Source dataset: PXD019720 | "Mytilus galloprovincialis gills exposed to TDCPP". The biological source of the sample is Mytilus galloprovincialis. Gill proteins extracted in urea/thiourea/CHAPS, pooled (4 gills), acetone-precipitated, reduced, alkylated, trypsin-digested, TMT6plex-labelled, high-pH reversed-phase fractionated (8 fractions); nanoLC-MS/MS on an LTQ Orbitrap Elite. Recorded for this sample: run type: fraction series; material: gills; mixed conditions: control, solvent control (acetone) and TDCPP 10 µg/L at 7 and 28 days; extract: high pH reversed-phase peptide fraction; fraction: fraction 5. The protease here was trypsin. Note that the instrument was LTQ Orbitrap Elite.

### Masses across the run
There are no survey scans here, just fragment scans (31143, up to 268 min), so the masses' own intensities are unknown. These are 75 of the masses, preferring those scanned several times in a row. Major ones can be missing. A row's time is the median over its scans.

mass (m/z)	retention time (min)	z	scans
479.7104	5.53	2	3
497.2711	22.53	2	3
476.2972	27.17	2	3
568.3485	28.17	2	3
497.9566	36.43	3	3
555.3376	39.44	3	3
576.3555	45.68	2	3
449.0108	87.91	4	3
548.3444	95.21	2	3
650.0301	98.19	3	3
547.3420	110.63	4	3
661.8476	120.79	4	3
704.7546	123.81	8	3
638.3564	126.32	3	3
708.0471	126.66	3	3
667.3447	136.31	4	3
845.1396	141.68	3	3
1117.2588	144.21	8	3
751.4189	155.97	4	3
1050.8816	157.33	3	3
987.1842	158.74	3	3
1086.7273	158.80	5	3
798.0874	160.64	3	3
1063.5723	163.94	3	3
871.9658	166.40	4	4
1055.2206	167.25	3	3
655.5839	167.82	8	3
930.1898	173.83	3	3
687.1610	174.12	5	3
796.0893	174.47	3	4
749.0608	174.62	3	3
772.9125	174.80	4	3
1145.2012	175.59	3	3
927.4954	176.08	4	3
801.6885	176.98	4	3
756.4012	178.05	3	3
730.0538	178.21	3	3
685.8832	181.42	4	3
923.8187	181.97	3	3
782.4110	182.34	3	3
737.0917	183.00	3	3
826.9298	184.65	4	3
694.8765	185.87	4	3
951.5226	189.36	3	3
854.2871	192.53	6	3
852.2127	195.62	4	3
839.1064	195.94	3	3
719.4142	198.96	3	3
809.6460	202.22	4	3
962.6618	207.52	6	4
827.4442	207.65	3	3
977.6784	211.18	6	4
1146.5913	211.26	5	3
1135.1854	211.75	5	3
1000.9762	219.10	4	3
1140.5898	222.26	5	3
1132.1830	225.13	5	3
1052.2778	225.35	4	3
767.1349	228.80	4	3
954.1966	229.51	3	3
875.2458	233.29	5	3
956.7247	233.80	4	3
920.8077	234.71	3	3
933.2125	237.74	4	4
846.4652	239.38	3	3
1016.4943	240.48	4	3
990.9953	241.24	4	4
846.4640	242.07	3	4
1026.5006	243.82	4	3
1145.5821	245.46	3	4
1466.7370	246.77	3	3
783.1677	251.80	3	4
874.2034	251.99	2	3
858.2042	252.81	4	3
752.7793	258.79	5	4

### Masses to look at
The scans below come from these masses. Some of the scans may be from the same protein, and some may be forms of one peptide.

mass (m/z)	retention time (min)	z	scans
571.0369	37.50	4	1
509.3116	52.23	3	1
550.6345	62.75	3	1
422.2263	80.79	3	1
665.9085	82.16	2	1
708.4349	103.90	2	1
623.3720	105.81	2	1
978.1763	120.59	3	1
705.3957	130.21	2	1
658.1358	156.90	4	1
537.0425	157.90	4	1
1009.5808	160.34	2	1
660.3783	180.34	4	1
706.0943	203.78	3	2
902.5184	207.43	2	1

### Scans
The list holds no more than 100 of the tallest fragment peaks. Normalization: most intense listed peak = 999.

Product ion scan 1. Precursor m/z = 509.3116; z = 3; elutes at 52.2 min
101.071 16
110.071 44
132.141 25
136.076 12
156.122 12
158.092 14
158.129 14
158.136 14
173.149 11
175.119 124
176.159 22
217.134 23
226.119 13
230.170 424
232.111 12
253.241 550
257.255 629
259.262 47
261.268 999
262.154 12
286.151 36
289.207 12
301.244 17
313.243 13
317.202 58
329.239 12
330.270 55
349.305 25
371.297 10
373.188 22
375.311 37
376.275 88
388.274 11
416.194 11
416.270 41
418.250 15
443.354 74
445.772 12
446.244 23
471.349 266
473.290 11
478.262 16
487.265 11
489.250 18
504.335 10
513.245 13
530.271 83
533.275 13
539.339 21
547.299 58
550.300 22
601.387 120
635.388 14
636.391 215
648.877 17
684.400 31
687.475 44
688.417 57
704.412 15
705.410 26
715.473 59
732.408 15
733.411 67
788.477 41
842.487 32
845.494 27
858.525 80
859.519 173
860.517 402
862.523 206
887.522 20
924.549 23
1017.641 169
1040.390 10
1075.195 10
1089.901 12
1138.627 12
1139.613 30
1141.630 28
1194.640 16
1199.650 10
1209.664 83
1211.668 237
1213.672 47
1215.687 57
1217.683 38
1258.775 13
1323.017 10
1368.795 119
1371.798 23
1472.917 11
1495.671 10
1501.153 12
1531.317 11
Peak annotations:
| m/z | ion |
|---|---|
| 376.275 | y1 |
| 539.339 | y2 |
| 636.391 | y3 |
| 317.202 | b1 |
| 446.244 | b2 |
| 533.275 | b3 |
| 445.772 | b4^2+ |
| 289.207 | a1 |
| 418.250 | a2 |
| 136.076 | immonium Y |
| 230.170 | whole tag |
Suggested sequence: [TMT6plex]-SESK[TMT6plex]PYK[TMT6plex]
Confidence: 90%

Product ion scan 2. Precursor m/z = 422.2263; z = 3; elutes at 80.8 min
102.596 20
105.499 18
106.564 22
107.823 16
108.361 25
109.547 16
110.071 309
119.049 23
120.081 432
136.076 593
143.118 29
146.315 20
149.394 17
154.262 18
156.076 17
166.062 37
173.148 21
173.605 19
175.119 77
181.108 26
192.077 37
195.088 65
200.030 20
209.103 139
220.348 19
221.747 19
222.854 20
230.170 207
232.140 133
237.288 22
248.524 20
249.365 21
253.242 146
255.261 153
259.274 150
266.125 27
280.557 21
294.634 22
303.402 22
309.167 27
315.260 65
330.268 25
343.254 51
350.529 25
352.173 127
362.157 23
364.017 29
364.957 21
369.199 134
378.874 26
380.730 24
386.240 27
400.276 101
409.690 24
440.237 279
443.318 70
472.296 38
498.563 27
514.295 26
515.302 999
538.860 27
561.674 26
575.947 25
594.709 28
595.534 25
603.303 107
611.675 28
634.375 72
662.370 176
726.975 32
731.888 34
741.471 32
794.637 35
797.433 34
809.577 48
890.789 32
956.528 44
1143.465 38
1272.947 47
Peak annotations:
| m/z | ion |
|---|---|
| 175.119 | y1 |
| 232.140 | y2 |
| 369.199 | y3 |
| 440.237 | y4 |
| 603.303 | y5 |
| 343.254 | b1 |
| 400.276 | b2 |
| 515.302 | b3 |
| 662.370 | b4 |
| 352.173 | y3-17 |
| 315.260 | a1 |
| 634.375 | a4 |
| 181.108 | int. AH-28 |
| 195.088 | int. HG |
| 209.103 | int. AH |
| 266.125 | int. AHG |
| 110.071 | immonium H |
| 120.081 | immonium F |
| 136.076 | immonium Y |
| 230.170 | whole tag |
Suggested sequence: [TMT6plex]-IGDFYAHGR
Confidence: 99%

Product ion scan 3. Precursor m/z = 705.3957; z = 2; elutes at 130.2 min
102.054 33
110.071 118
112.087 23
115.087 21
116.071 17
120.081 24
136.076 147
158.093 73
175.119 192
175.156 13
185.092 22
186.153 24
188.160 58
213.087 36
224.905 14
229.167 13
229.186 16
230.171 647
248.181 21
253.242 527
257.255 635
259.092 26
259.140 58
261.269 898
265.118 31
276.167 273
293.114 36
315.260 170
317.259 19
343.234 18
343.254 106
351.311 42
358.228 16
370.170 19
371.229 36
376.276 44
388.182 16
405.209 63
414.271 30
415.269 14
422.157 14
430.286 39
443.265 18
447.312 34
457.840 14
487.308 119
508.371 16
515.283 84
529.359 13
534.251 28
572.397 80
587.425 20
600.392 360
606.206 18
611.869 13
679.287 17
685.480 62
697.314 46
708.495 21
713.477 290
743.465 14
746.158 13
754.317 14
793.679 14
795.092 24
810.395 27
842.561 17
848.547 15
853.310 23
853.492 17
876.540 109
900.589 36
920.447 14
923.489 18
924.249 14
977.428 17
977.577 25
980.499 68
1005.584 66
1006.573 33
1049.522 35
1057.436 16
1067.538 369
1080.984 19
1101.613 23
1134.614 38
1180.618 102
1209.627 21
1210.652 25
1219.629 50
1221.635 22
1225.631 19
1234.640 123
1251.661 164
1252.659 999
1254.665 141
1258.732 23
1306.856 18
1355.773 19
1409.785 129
Peak annotations:
| m/z | ion |
|---|---|
| 175.119 | y1 |
| 276.167 | y2 |
| 405.209 | y3 |
| 534.251 | y4 |
| 697.314 | y5 |
| 810.395 | y6 |
| 923.489 | y7 |
| 980.499 | y8 |
| 1067.538 | y9 |
| 343.254 | b1 |
| 430.286 | b2 |
| 487.308 | b3 |
| 600.392 | b4 |
| 713.477 | b5 |
| 876.540 | b6 |
| 1005.584 | b7 |
| 1134.614 | b8 |
| 158.093 | y1-17 |
| 259.140 | y2-17 |
| 388.182 | y3-17 |
| 1049.522 | y9-18 |
| 315.260 | a1 |
| 572.397 | a4 |
| 685.480 | a5 |
| 848.547 | a6 |
| 1409.785 | precursor |
| 371.229 | int. SGLI |
| 422.157 | int. YEE |
| 102.054 | immonium E |
| 112.087 | immonium R-17 |
| 136.076 | immonium Y |
| 230.171 | whole tag |
Suggested sequence: [TMT6plex]-ISGLIYEETR
Confidence: 99%

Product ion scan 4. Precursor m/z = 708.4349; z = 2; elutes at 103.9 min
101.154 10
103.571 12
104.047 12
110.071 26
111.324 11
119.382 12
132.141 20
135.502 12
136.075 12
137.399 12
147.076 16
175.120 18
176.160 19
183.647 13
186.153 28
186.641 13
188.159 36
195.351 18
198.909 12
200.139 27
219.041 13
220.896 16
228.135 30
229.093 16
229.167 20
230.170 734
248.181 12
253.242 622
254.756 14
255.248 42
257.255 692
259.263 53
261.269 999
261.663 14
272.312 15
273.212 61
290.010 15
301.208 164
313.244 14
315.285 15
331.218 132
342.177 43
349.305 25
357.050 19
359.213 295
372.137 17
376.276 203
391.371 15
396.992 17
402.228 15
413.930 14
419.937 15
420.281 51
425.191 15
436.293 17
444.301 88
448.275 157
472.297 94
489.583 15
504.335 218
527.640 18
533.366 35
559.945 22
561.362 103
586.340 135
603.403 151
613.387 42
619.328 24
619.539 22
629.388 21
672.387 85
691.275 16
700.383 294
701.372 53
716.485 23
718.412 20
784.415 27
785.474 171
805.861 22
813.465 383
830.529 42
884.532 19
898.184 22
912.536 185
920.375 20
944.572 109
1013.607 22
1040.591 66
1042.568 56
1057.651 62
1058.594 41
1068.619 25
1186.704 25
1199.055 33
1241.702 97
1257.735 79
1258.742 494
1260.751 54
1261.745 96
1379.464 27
Peak annotations:
| m/z | ion |
|---|---|
| 376.276 | y1 |
| 504.335 | y2 |
| 603.403 | y3 |
| 716.485 | y4 |
| 830.529 | y5 |
| 944.572 | y6 |
| 1057.651 | y7 |
| 359.213 | b1 |
| 472.297 | b2 |
| 586.340 | b3 |
| 700.383 | b4 |
| 813.465 | b5 |
| 912.536 | b6 |
| 1040.591 | b7 |
| 331.218 | a1 |
| 444.301 | a2 |
| 672.387 | a4 |
| 785.474 | a5 |
| 342.177 | int. INN |
| 230.170 | whole tag |
Suggested sequence: [TMT6plex]-EINNLVQK[TMT6plex]
Confidence: 99%

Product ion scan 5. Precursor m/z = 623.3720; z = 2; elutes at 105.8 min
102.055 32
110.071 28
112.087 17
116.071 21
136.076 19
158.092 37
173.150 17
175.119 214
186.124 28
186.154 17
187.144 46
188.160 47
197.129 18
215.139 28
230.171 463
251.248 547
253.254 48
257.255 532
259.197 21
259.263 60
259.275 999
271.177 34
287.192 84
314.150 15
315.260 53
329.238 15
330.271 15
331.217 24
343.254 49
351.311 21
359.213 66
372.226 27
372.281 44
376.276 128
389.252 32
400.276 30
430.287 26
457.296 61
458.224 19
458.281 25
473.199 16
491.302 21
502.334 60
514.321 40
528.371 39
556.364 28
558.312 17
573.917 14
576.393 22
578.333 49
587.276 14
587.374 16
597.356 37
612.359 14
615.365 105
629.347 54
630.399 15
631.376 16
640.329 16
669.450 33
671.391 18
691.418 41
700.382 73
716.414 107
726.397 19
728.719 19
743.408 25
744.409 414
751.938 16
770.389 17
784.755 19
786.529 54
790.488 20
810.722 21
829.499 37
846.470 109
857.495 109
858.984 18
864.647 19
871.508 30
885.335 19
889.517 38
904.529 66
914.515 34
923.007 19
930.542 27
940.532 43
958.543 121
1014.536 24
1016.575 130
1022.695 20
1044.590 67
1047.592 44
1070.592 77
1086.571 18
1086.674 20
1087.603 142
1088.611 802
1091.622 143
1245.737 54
Peak annotations:
| m/z | ion |
|---|---|
| 175.119 | y1 |
| 389.252 | y3 |
| 502.334 | y4 |
| 631.376 | y5 |
| 846.470 | y8 |
| 287.192 | b1 |
| 400.276 | b2 |
| 457.296 | b3 |
| 514.321 | b4 |
| 615.365 | b5 |
| 744.409 | b6 |
| 857.495 | b7 |
| 958.543 | b8 |
| 158.092 | y1-17 |
| 271.177 | y2-17 |
| 372.226 | y3-17 |
| 597.356 | b5-18 |
| 726.397 | b6-18 |
| 940.532 | b8-18 |
| 259.197 | a1 |
| 372.281 | a2 |
| 587.374 | a5 |
| 716.414 | a6 |
| 829.499 | a7 |
| 930.542 | a8 |
| 1245.737 | precursor |
| 102.055 | immonium E |
| 112.087 | immonium R-17 |
| 230.171 | whole tag |
Suggested sequence: [TMT6plex]-GLGGTEITLR
Confidence: 99%

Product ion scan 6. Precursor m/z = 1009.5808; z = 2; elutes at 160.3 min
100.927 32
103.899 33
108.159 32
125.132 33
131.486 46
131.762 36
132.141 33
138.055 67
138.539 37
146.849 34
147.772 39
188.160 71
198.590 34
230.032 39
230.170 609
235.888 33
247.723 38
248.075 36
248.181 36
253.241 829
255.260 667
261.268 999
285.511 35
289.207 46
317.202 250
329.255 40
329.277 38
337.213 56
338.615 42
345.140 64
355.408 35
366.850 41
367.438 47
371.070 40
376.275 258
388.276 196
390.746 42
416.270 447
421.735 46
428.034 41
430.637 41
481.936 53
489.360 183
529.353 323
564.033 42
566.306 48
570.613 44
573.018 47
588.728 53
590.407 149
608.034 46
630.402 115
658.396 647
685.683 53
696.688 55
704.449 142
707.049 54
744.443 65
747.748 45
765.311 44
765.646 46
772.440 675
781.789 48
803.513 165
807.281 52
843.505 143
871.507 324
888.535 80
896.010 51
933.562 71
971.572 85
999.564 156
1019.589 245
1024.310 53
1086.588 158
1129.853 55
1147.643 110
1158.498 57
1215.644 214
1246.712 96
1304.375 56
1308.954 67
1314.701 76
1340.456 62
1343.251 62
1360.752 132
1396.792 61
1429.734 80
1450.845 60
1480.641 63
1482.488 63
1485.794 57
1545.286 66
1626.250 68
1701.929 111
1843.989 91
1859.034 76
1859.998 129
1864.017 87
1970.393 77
Peak annotations:
| m/z | ion |
|---|---|
| 376.275 | y1 |
| 489.360 | y2 |
| 590.407 | y3 |
| 704.449 | y4 |
| 803.513 | y5 |
| 1019.589 | y7 |
| 1147.643 | y8 |
| 1246.712 | y9 |
| 1360.752 | y10 |
| 317.202 | b1 |
| 416.270 | b2 |
| 529.353 | b3 |
| 658.396 | b4 |
| 772.440 | b5 |
| 871.507 | b6 |
| 999.564 | b7 |
| 1086.588 | b8 |
| 1215.644 | b9 |
| 1314.701 | b10 |
| 289.207 | a1 |
| 388.276 | a2 |
| 630.402 | a4 |
| 744.443 | a5 |
| 971.572 | a7 |
| 345.140 | int. QSE |
| 230.170 | whole tag |
Suggested sequence: [TMT6plex]-SVLENVQSEVNTLK[TMT6plex]
Confidence: 99%

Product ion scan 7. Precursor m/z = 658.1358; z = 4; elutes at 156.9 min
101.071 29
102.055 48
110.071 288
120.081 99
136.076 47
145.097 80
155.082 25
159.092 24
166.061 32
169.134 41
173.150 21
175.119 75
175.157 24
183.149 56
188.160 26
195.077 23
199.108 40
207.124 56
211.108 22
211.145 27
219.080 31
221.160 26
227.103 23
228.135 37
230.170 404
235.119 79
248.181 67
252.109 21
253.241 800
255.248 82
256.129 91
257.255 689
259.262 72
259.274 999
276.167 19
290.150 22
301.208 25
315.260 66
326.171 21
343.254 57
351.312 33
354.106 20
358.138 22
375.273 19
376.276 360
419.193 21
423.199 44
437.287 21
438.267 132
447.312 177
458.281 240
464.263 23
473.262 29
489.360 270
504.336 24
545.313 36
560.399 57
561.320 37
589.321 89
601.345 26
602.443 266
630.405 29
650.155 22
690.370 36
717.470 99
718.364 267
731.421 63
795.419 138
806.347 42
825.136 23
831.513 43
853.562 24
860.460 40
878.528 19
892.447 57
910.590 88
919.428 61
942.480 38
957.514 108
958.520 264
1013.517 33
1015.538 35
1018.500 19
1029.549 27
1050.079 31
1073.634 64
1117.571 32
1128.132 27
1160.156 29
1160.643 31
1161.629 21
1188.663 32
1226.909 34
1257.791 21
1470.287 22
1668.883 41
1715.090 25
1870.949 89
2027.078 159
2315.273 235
Peak annotations:
| m/z | ion |
|---|---|
| 376.276 | y1 |
| 489.360 | y2 |
| 602.443 | y3 |
| 717.470 | y4 |
| 831.513 | y5 |
| 1073.634 | y7 |
| 1188.663 | y8 |
| 343.254 | b1 |
| 458.281 | b2 |
| 589.321 | b3 |
| 718.364 | b4 |
| 315.260 | a1 |
| 690.370 | a4 |
| 102.055 | immonium E |
| 230.170 | whole tag |
Suggested sequence: [TMT6plex]-IDMEPLK[TMT6plex]RDEINDLLK[TMT6plex]
Confidence: 99%

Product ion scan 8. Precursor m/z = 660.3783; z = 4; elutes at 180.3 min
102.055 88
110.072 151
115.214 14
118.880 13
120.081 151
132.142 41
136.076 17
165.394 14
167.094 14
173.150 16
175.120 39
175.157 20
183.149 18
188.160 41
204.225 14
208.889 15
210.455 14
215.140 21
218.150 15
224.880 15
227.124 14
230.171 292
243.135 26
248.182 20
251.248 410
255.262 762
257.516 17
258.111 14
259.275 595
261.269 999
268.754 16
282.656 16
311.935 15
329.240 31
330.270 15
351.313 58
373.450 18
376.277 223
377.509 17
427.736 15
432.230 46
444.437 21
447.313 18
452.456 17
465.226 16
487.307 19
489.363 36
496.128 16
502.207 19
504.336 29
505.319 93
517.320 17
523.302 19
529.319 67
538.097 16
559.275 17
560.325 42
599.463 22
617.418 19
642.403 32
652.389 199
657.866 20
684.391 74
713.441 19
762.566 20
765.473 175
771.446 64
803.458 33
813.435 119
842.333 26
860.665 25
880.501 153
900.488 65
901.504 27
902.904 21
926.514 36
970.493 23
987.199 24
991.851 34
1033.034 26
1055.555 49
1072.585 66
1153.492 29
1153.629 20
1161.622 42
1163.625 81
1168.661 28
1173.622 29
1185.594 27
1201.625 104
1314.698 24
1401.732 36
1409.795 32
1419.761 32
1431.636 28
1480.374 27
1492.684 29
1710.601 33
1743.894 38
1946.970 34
Peak annotations:
| m/z | ion |
|---|---|
| 376.277 | y1 |
| 505.319 | y2 |
| 652.389 | y3 |
| 765.473 | y4 |
| 880.501 | y5 |
| 329.240 | b1 |
| 1072.585 | b7 |
| 1201.625 | b8 |
| 657.866 | b9^2+ |
| 487.307 | y2-18 |
| 684.391 | b4-17 |
| 813.435 | b5-17 |
| 926.514 | b6-17 |
| 1055.555 | b7-17 |
| 560.325 | int. SK[TMT6plex]D |
| 102.055 | immonium E |
| 120.081 | immonium F |
| 230.171 | whole tag |
Suggested sequence: [TMT6plex]-VTRDELEELSK[TMT6plex]DLFEK[TMT6plex]
Confidence: 99%
Likely co-fragmented peptide: [TMT6plex]-LADLEEFISGPNHANITQVADR, 4+, precursor 660.60. Ions: y1 175.120, b3 529.319, b4 642.403, b5 771.446, b6 900.488

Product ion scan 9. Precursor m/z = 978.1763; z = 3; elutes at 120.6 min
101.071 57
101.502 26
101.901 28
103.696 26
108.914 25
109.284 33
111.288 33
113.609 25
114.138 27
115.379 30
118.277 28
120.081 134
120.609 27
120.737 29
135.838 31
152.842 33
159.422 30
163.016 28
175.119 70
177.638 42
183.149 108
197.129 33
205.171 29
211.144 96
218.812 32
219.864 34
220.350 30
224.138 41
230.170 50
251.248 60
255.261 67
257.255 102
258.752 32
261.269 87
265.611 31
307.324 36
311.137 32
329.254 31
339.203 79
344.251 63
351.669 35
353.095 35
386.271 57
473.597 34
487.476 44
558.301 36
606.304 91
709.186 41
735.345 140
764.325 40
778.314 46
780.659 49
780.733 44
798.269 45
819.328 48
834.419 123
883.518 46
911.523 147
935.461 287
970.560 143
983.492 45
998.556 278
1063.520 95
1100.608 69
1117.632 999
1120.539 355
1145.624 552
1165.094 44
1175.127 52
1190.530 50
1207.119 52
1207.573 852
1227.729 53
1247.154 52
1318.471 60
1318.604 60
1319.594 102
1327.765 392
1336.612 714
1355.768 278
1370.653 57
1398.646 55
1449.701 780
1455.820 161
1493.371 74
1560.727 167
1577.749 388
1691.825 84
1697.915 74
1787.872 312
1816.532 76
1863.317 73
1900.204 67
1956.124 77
Peak annotations:
| m/z | ion |
|---|---|
| 175.119 | y1 |
| 606.304 | y5 |
| 735.345 | y6 |
| 834.419 | y7 |
| 935.461 | y8 |
| 1063.520 | y9 |
| 1120.539 | y10 |
| 1207.573 | y11 |
| 1336.612 | y12 |
| 1449.701 | y13 |
| 1577.749 | y14 |
| 1787.872 | y16 |
| 386.271 | b1 |
| 911.523 | b6 |
| 998.556 | b7 |
| 1145.624 | b8 |
| 1355.768 | b10 |
| 1318.604 | y12-18 |
| 1319.594 | y12-17 |
| 1560.727 | y14-17 |
| 970.560 | a7 |
| 1117.632 | a8 |
| 1327.765 | a10 |
| 183.149 | int. PL-28 |
| 211.144 | int. PL |
| 339.203 | int. PLQ |
| 101.071 | immonium Q |
| 120.081 | immonium F |
| 230.170 | whole tag |
Suggested sequence: [TMT6plex]-RPAQTQSFPLQLESGQTVEC[Carbamidomethyl]TVAR
Confidence: 99%

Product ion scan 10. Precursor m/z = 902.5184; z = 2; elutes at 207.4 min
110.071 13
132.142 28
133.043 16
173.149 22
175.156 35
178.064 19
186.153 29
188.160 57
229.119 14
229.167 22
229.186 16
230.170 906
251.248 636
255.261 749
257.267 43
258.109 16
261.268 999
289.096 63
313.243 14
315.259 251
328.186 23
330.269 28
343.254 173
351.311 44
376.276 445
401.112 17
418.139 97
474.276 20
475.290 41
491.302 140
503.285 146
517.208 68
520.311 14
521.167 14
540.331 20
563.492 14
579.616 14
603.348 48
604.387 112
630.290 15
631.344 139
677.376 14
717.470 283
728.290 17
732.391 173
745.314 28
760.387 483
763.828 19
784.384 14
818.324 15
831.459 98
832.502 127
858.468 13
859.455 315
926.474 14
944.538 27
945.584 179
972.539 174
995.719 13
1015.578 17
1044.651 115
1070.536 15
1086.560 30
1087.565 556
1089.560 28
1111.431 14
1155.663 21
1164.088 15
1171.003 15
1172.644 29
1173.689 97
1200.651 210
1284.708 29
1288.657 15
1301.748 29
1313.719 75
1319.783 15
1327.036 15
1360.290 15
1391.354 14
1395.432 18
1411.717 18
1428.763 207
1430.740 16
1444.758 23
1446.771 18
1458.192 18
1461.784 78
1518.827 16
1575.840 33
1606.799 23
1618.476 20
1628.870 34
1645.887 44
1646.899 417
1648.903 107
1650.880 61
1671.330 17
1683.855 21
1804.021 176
Peak annotations:
| m/z | ion |
|---|---|
| 376.276 | y1 |
| 491.302 | y2 |
| 604.387 | y3 |
| 717.470 | y4 |
| 832.502 | y5 |
| 945.584 | y6 |
| 1044.651 | y7 |
| 1173.689 | y8 |
| 1301.748 | y9 |
| 1461.784 | y10 |
| 343.254 | b1 |
| 503.285 | b2 |
| 631.344 | b3 |
| 760.387 | b4 |
| 859.455 | b5 |
| 972.539 | b6 |
| 1087.565 | b7 |
| 1200.651 | b8 |
| 1428.763 | b10 |
| 474.276 | y2-17 |
| 1444.758 | y10-17 |
| 1070.536 | b7-17 |
| 315.259 | a1 |
| 475.290 | a2 |
| 603.348 | a3 |
| 732.391 | a4 |
| 831.459 | a5 |
| 944.538 | a6 |
| 1804.021 | precursor |
| 229.119 | int. EV |
| 258.109 | int. QE |
| 289.096 | int. C[Carbamidomethyl]Q |
| 328.186 | int. VLD |
| 418.139 | int. C[Carbamidomethyl]QE |
| 517.208 | int. C[Carbamidomethyl]QEV |
| 133.043 | immonium C(cam) |
| 230.170 | whole tag |
Suggested sequence: [TMT6plex]-IC[Carbamidomethyl]QEVLDLLDK[TMT6plex]
Confidence: 99%

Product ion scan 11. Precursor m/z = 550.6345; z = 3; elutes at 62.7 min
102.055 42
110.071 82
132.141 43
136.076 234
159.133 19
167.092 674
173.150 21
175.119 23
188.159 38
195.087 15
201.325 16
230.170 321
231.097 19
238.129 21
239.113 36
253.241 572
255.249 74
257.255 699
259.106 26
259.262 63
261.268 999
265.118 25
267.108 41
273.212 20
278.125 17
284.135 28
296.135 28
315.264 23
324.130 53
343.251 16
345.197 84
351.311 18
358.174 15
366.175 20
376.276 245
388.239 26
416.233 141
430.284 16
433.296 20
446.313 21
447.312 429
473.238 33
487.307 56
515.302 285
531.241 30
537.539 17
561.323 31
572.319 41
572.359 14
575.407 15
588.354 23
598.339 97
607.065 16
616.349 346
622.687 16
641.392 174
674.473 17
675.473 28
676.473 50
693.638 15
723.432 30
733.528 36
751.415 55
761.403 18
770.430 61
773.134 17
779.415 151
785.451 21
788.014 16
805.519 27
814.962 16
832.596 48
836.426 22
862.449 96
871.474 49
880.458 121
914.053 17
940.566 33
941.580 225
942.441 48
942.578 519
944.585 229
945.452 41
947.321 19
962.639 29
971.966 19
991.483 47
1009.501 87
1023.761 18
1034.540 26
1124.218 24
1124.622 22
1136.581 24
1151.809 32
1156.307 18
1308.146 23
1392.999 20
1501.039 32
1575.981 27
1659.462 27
Peak annotations:
| m/z | ion |
|---|---|
| 376.276 | y1 |
| 447.312 | y2 |
| 641.392 | y3 |
| 770.430 | y4 |
| 871.474 | y5 |
| 1034.540 | y6 |
| 345.197 | b1 |
| 416.233 | b2 |
| 515.302 | b3 |
| 616.349 | b4 |
| 779.415 | b5 |
| 880.458 | b6 |
| 1009.501 | b7 |
| 430.284 | y2-17 |
| 598.339 | b4-18 |
| 761.403 | b5-18 |
| 862.449 | b6-18 |
| 991.483 | b7-18 |
| 388.239 | a2 |
| 487.307 | a3 |
| 588.354 | a4 |
| 751.415 | a5 |
| 102.055 | immonium E |
| 110.071 | immonium H |
| 136.076 | immonium Y |
| 230.170 | whole tag |
Suggested sequence: [TMT6plex]-DAVTYTEH[Carbamidomethyl]AK[TMT6plex]
Confidence: 90%

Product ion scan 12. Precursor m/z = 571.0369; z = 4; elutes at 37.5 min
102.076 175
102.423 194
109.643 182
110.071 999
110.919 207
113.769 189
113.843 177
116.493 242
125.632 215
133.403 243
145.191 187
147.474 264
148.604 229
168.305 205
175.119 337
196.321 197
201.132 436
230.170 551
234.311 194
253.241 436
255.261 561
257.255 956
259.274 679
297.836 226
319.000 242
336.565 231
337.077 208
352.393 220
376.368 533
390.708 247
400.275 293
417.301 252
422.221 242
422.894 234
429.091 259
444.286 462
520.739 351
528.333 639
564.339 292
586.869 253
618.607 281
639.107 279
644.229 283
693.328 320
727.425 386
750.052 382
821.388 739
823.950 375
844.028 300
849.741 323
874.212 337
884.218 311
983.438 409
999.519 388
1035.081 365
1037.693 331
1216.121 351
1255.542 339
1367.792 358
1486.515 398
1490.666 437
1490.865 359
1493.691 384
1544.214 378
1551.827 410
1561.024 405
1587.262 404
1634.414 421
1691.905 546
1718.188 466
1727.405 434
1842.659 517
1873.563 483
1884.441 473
Peak annotations:
| m/z | ion |
|---|---|
| 175.119 | y1 |
| 693.328 | y5 |
| 821.388 | y6 |
| 400.275 | b2 |
| 528.333 | b3 |
| 727.425 | b5 |
| 110.071 | immonium H |
| 230.170 | whole tag |
Suggested sequence: [TMT6plex]-GLQAQQHTTEHQNEQFR
Confidence: 75%

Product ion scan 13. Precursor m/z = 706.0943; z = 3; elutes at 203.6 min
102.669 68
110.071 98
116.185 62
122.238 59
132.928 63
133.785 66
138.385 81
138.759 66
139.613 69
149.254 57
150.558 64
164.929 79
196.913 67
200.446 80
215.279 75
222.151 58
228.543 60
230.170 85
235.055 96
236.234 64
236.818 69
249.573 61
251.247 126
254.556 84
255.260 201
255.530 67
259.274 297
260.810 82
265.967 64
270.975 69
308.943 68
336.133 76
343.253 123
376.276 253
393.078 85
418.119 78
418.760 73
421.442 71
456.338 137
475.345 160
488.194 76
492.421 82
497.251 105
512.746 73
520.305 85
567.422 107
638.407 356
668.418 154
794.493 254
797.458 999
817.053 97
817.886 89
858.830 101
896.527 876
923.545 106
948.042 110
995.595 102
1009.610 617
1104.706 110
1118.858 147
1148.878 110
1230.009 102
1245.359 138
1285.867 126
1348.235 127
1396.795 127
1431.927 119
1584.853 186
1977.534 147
Peak annotations:
| m/z | ion |
|---|---|
| 376.276 | y1 |
| 475.345 | y2 |
| 638.407 | y3 |
| 794.493 | y5 |
| 923.545 | y6 |
| 343.253 | b1 |
| 456.338 | b2 |
| 668.418 | b4 |
| 797.458 | b5 |
| 896.527 | b6 |
| 1009.610 | b7 |
| 230.170 | whole tag |
Suggested sequence: [TMT6plex]-ILPDEVLIAEGVYVK[TMT6plex]
Confidence: 99%

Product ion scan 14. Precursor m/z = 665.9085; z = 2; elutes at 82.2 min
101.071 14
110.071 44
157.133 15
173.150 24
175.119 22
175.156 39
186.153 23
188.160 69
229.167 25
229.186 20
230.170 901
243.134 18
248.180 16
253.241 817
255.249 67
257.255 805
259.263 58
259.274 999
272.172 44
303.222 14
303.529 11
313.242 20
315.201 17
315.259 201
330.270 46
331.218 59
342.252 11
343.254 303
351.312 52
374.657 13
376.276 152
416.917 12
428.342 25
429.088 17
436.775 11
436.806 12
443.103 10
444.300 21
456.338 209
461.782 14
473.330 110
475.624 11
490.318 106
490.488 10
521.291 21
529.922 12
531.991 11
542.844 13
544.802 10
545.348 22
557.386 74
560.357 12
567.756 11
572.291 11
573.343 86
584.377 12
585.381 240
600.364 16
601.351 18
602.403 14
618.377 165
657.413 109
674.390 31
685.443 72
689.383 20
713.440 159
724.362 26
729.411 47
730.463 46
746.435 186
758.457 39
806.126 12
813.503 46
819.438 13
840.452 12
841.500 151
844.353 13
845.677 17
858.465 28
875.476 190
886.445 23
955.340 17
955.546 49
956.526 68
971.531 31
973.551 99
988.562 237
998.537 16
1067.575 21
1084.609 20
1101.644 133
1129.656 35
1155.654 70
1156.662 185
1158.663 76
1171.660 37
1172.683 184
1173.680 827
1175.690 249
Peak annotations:
| m/z | ion |
|---|---|
| 376.276 | y1 |
| 490.318 | y2 |
| 618.377 | y3 |
| 746.435 | y4 |
| 875.476 | y5 |
| 988.562 | y6 |
| 343.254 | b1 |
| 456.338 | b2 |
| 585.381 | b3 |
| 713.440 | b4 |
| 841.500 | b5 |
| 955.546 | b6 |
| 600.364 | y3-18 |
| 601.351 | y3-17 |
| 729.411 | y4-17 |
| 971.531 | y6-17 |
| 315.259 | a1 |
| 428.342 | a2 |
| 557.386 | a3 |
| 685.443 | a4 |
| 813.503 | a5 |
| 101.071 | immonium Q |
| 230.170 | whole tag |
Suggested sequence: [TMT6plex]-LLEQQNK[TMT6plex]
Confidence: 99%

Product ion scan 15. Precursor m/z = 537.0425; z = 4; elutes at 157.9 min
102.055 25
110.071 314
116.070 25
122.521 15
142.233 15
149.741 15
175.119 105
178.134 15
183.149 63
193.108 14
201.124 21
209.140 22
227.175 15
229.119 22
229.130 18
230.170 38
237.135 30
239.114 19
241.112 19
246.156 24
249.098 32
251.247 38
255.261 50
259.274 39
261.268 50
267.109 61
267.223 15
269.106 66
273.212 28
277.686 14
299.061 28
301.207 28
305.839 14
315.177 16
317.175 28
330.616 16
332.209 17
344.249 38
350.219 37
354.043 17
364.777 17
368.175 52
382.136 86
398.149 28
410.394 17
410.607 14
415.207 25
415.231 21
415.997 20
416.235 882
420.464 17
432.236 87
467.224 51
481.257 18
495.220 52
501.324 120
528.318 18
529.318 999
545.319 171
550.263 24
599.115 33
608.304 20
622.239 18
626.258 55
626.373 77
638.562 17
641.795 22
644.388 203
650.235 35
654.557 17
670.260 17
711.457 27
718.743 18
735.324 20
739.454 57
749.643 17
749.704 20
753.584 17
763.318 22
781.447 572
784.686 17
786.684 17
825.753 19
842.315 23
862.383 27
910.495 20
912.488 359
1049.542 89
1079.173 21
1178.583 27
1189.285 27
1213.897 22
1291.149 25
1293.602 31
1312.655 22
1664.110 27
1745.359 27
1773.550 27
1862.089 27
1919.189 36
Peak annotations:
| m/z | ion |
|---|---|
| 175.119 | y1 |
| 246.156 | y2 |
| 432.236 | y3 |
| 545.319 | y4 |
| 644.388 | y5 |
| 781.447 | y6 |
| 912.488 | y7 |
| 1049.542 | y8 |
| 1178.583 | y9 |
| 301.207 | b1 |
| 416.235 | b2 |
| 529.318 | b3 |
| 626.373 | b4 |
| 739.454 | b5 |
| 229.130 | y2-17 |
| 415.207 | y3-17 |
| 273.212 | a1 |
| 501.324 | a3 |
| 711.457 | a5 |
| 201.124 | int. DL-28 |
| 209.140 | int. HV-28 |
| 227.175 | int. IL |
| 229.119 | int. DL |
| 237.135 | int. HV |
| 239.114 | int. EH-28 |
| 241.112 | int. HM-28 |
| 249.098 | int. EH-18 |
| 267.109 | int. EH |
| 269.106 | int. HM |
| 350.219 | int. HVI |
| 368.175 | int. MHV |
| 382.136 | int. DEH |
| 398.149 | int. EHM |
| 481.257 | int. MHVI |
| 495.220 | int. LDEH |
| 102.055 | immonium E |
| 110.071 | immonium H |
| 230.170 | whole tag |
Suggested sequence: [TMT6plex]-ADLPILDEHMHVIWAR
Confidence: 99%

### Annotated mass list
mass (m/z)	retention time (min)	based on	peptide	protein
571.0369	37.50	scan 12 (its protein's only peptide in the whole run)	[TMT6plex]-GLQAQQHTTEHQNEQFR (uncertain)	Structural maintenance of chromosomes protein 6 (A0A8B6HSE7), if the peptide is right (rests on one peptide)
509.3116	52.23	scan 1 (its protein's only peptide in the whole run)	[TMT6plex]-SESK[TMT6plex]PYK[TMT6plex]	Cation-dependent mannose-6-phosphate receptor (A0A8B6EQS7) (rests on one peptide)
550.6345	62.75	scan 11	[TMT6plex]-DAVTYTEH[Carbamidomethyl]AK[TMT6plex]	Histone H4 (Q6WV90)
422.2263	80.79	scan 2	[TMT6plex]-IGDFYAHGR	DOMON domain-containing protein (A0A8B6E7W6)
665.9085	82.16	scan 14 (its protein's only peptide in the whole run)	[TMT6plex]-LLEQQNK[TMT6plex]	MADS-box transcription enhancer factor 2A (A0A8B6FEN9) (rests on one peptide)
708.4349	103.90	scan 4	[TMT6plex]-EINNLVQK[TMT6plex]	Protein argonaute-1 (A0A140H128)
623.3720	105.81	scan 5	[TMT6plex]-GLGGTEITLR	Hypoxia up-regulated protein 1 (A0A8B6D4X4)
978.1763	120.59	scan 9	[TMT6plex]-RPAQTQSFPLQLESGQTVEC[Carbamidomethyl]TVAR	Protein argonaute-1 (A0A140H128)
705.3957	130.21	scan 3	[TMT6plex]-ISGLIYEETR	Histone H4 (Q6WV90)
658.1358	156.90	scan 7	[TMT6plex]-IDMEPLK[TMT6plex]RDEINDLLK[TMT6plex]	Selenoprotein F/M domain-containing protein (A0A8B6G4G0)
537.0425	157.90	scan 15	[TMT6plex]-ADLPILDEHMHVIWAR	DOMON domain-containing protein (A0A8B6E7W6)
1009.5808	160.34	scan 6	[TMT6plex]-SVLENVQSEVNTLK[TMT6plex]	VWFA domain-containing protein (A0A8B6F364)
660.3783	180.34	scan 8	[TMT6plex]-VTRDELEELSK[TMT6plex]DLFEK[TMT6plex]	Hypoxia up-regulated protein 1 (A0A8B6D4X4)
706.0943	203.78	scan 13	[TMT6plex]-ILPDEVLIAEGVYVK[TMT6plex]	VWFA domain-containing protein (A0A8B6F364)
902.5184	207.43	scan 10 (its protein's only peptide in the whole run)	[TMT6plex]-IC[Carbamidomethyl]QEVLDLLDK[TMT6plex]	14-3-3 protein epsilon (A0A8B6CCD5) (rests on one peptide)

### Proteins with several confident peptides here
- Scans 2 and 15: 2 peptides of DOMON domain-containing protein (MGAL_10B072194, A0A8B6E7W6). These scans cover residues 840-848 and 889-904 of its 1277 residues.
- Scans 3 and 11: 2 peptides of Histone H4 (Q6WV90). These scans cover residues 47-56 and 69-78 of its 103 residues.
- Scans 4 and 9: 2 peptides of Protein argonaute-1 (A0A140H128). These scans cover residues 320-343 and 411-418 of its 892 residues.
- Scans 5 and 8: 2 peptides of Hypoxia up-regulated protein 1 (MGAL_10B092176A, A0A8B6D4X4). These scans cover residues 262-271 and 334-349 of its 593 residues.
- Scans 6 and 13: 2 peptides of VWFA domain-containing protein (MGAL_10B045153, A0A8B6F364). These scans cover residues 167-180 and 785-799 of its 874 residues.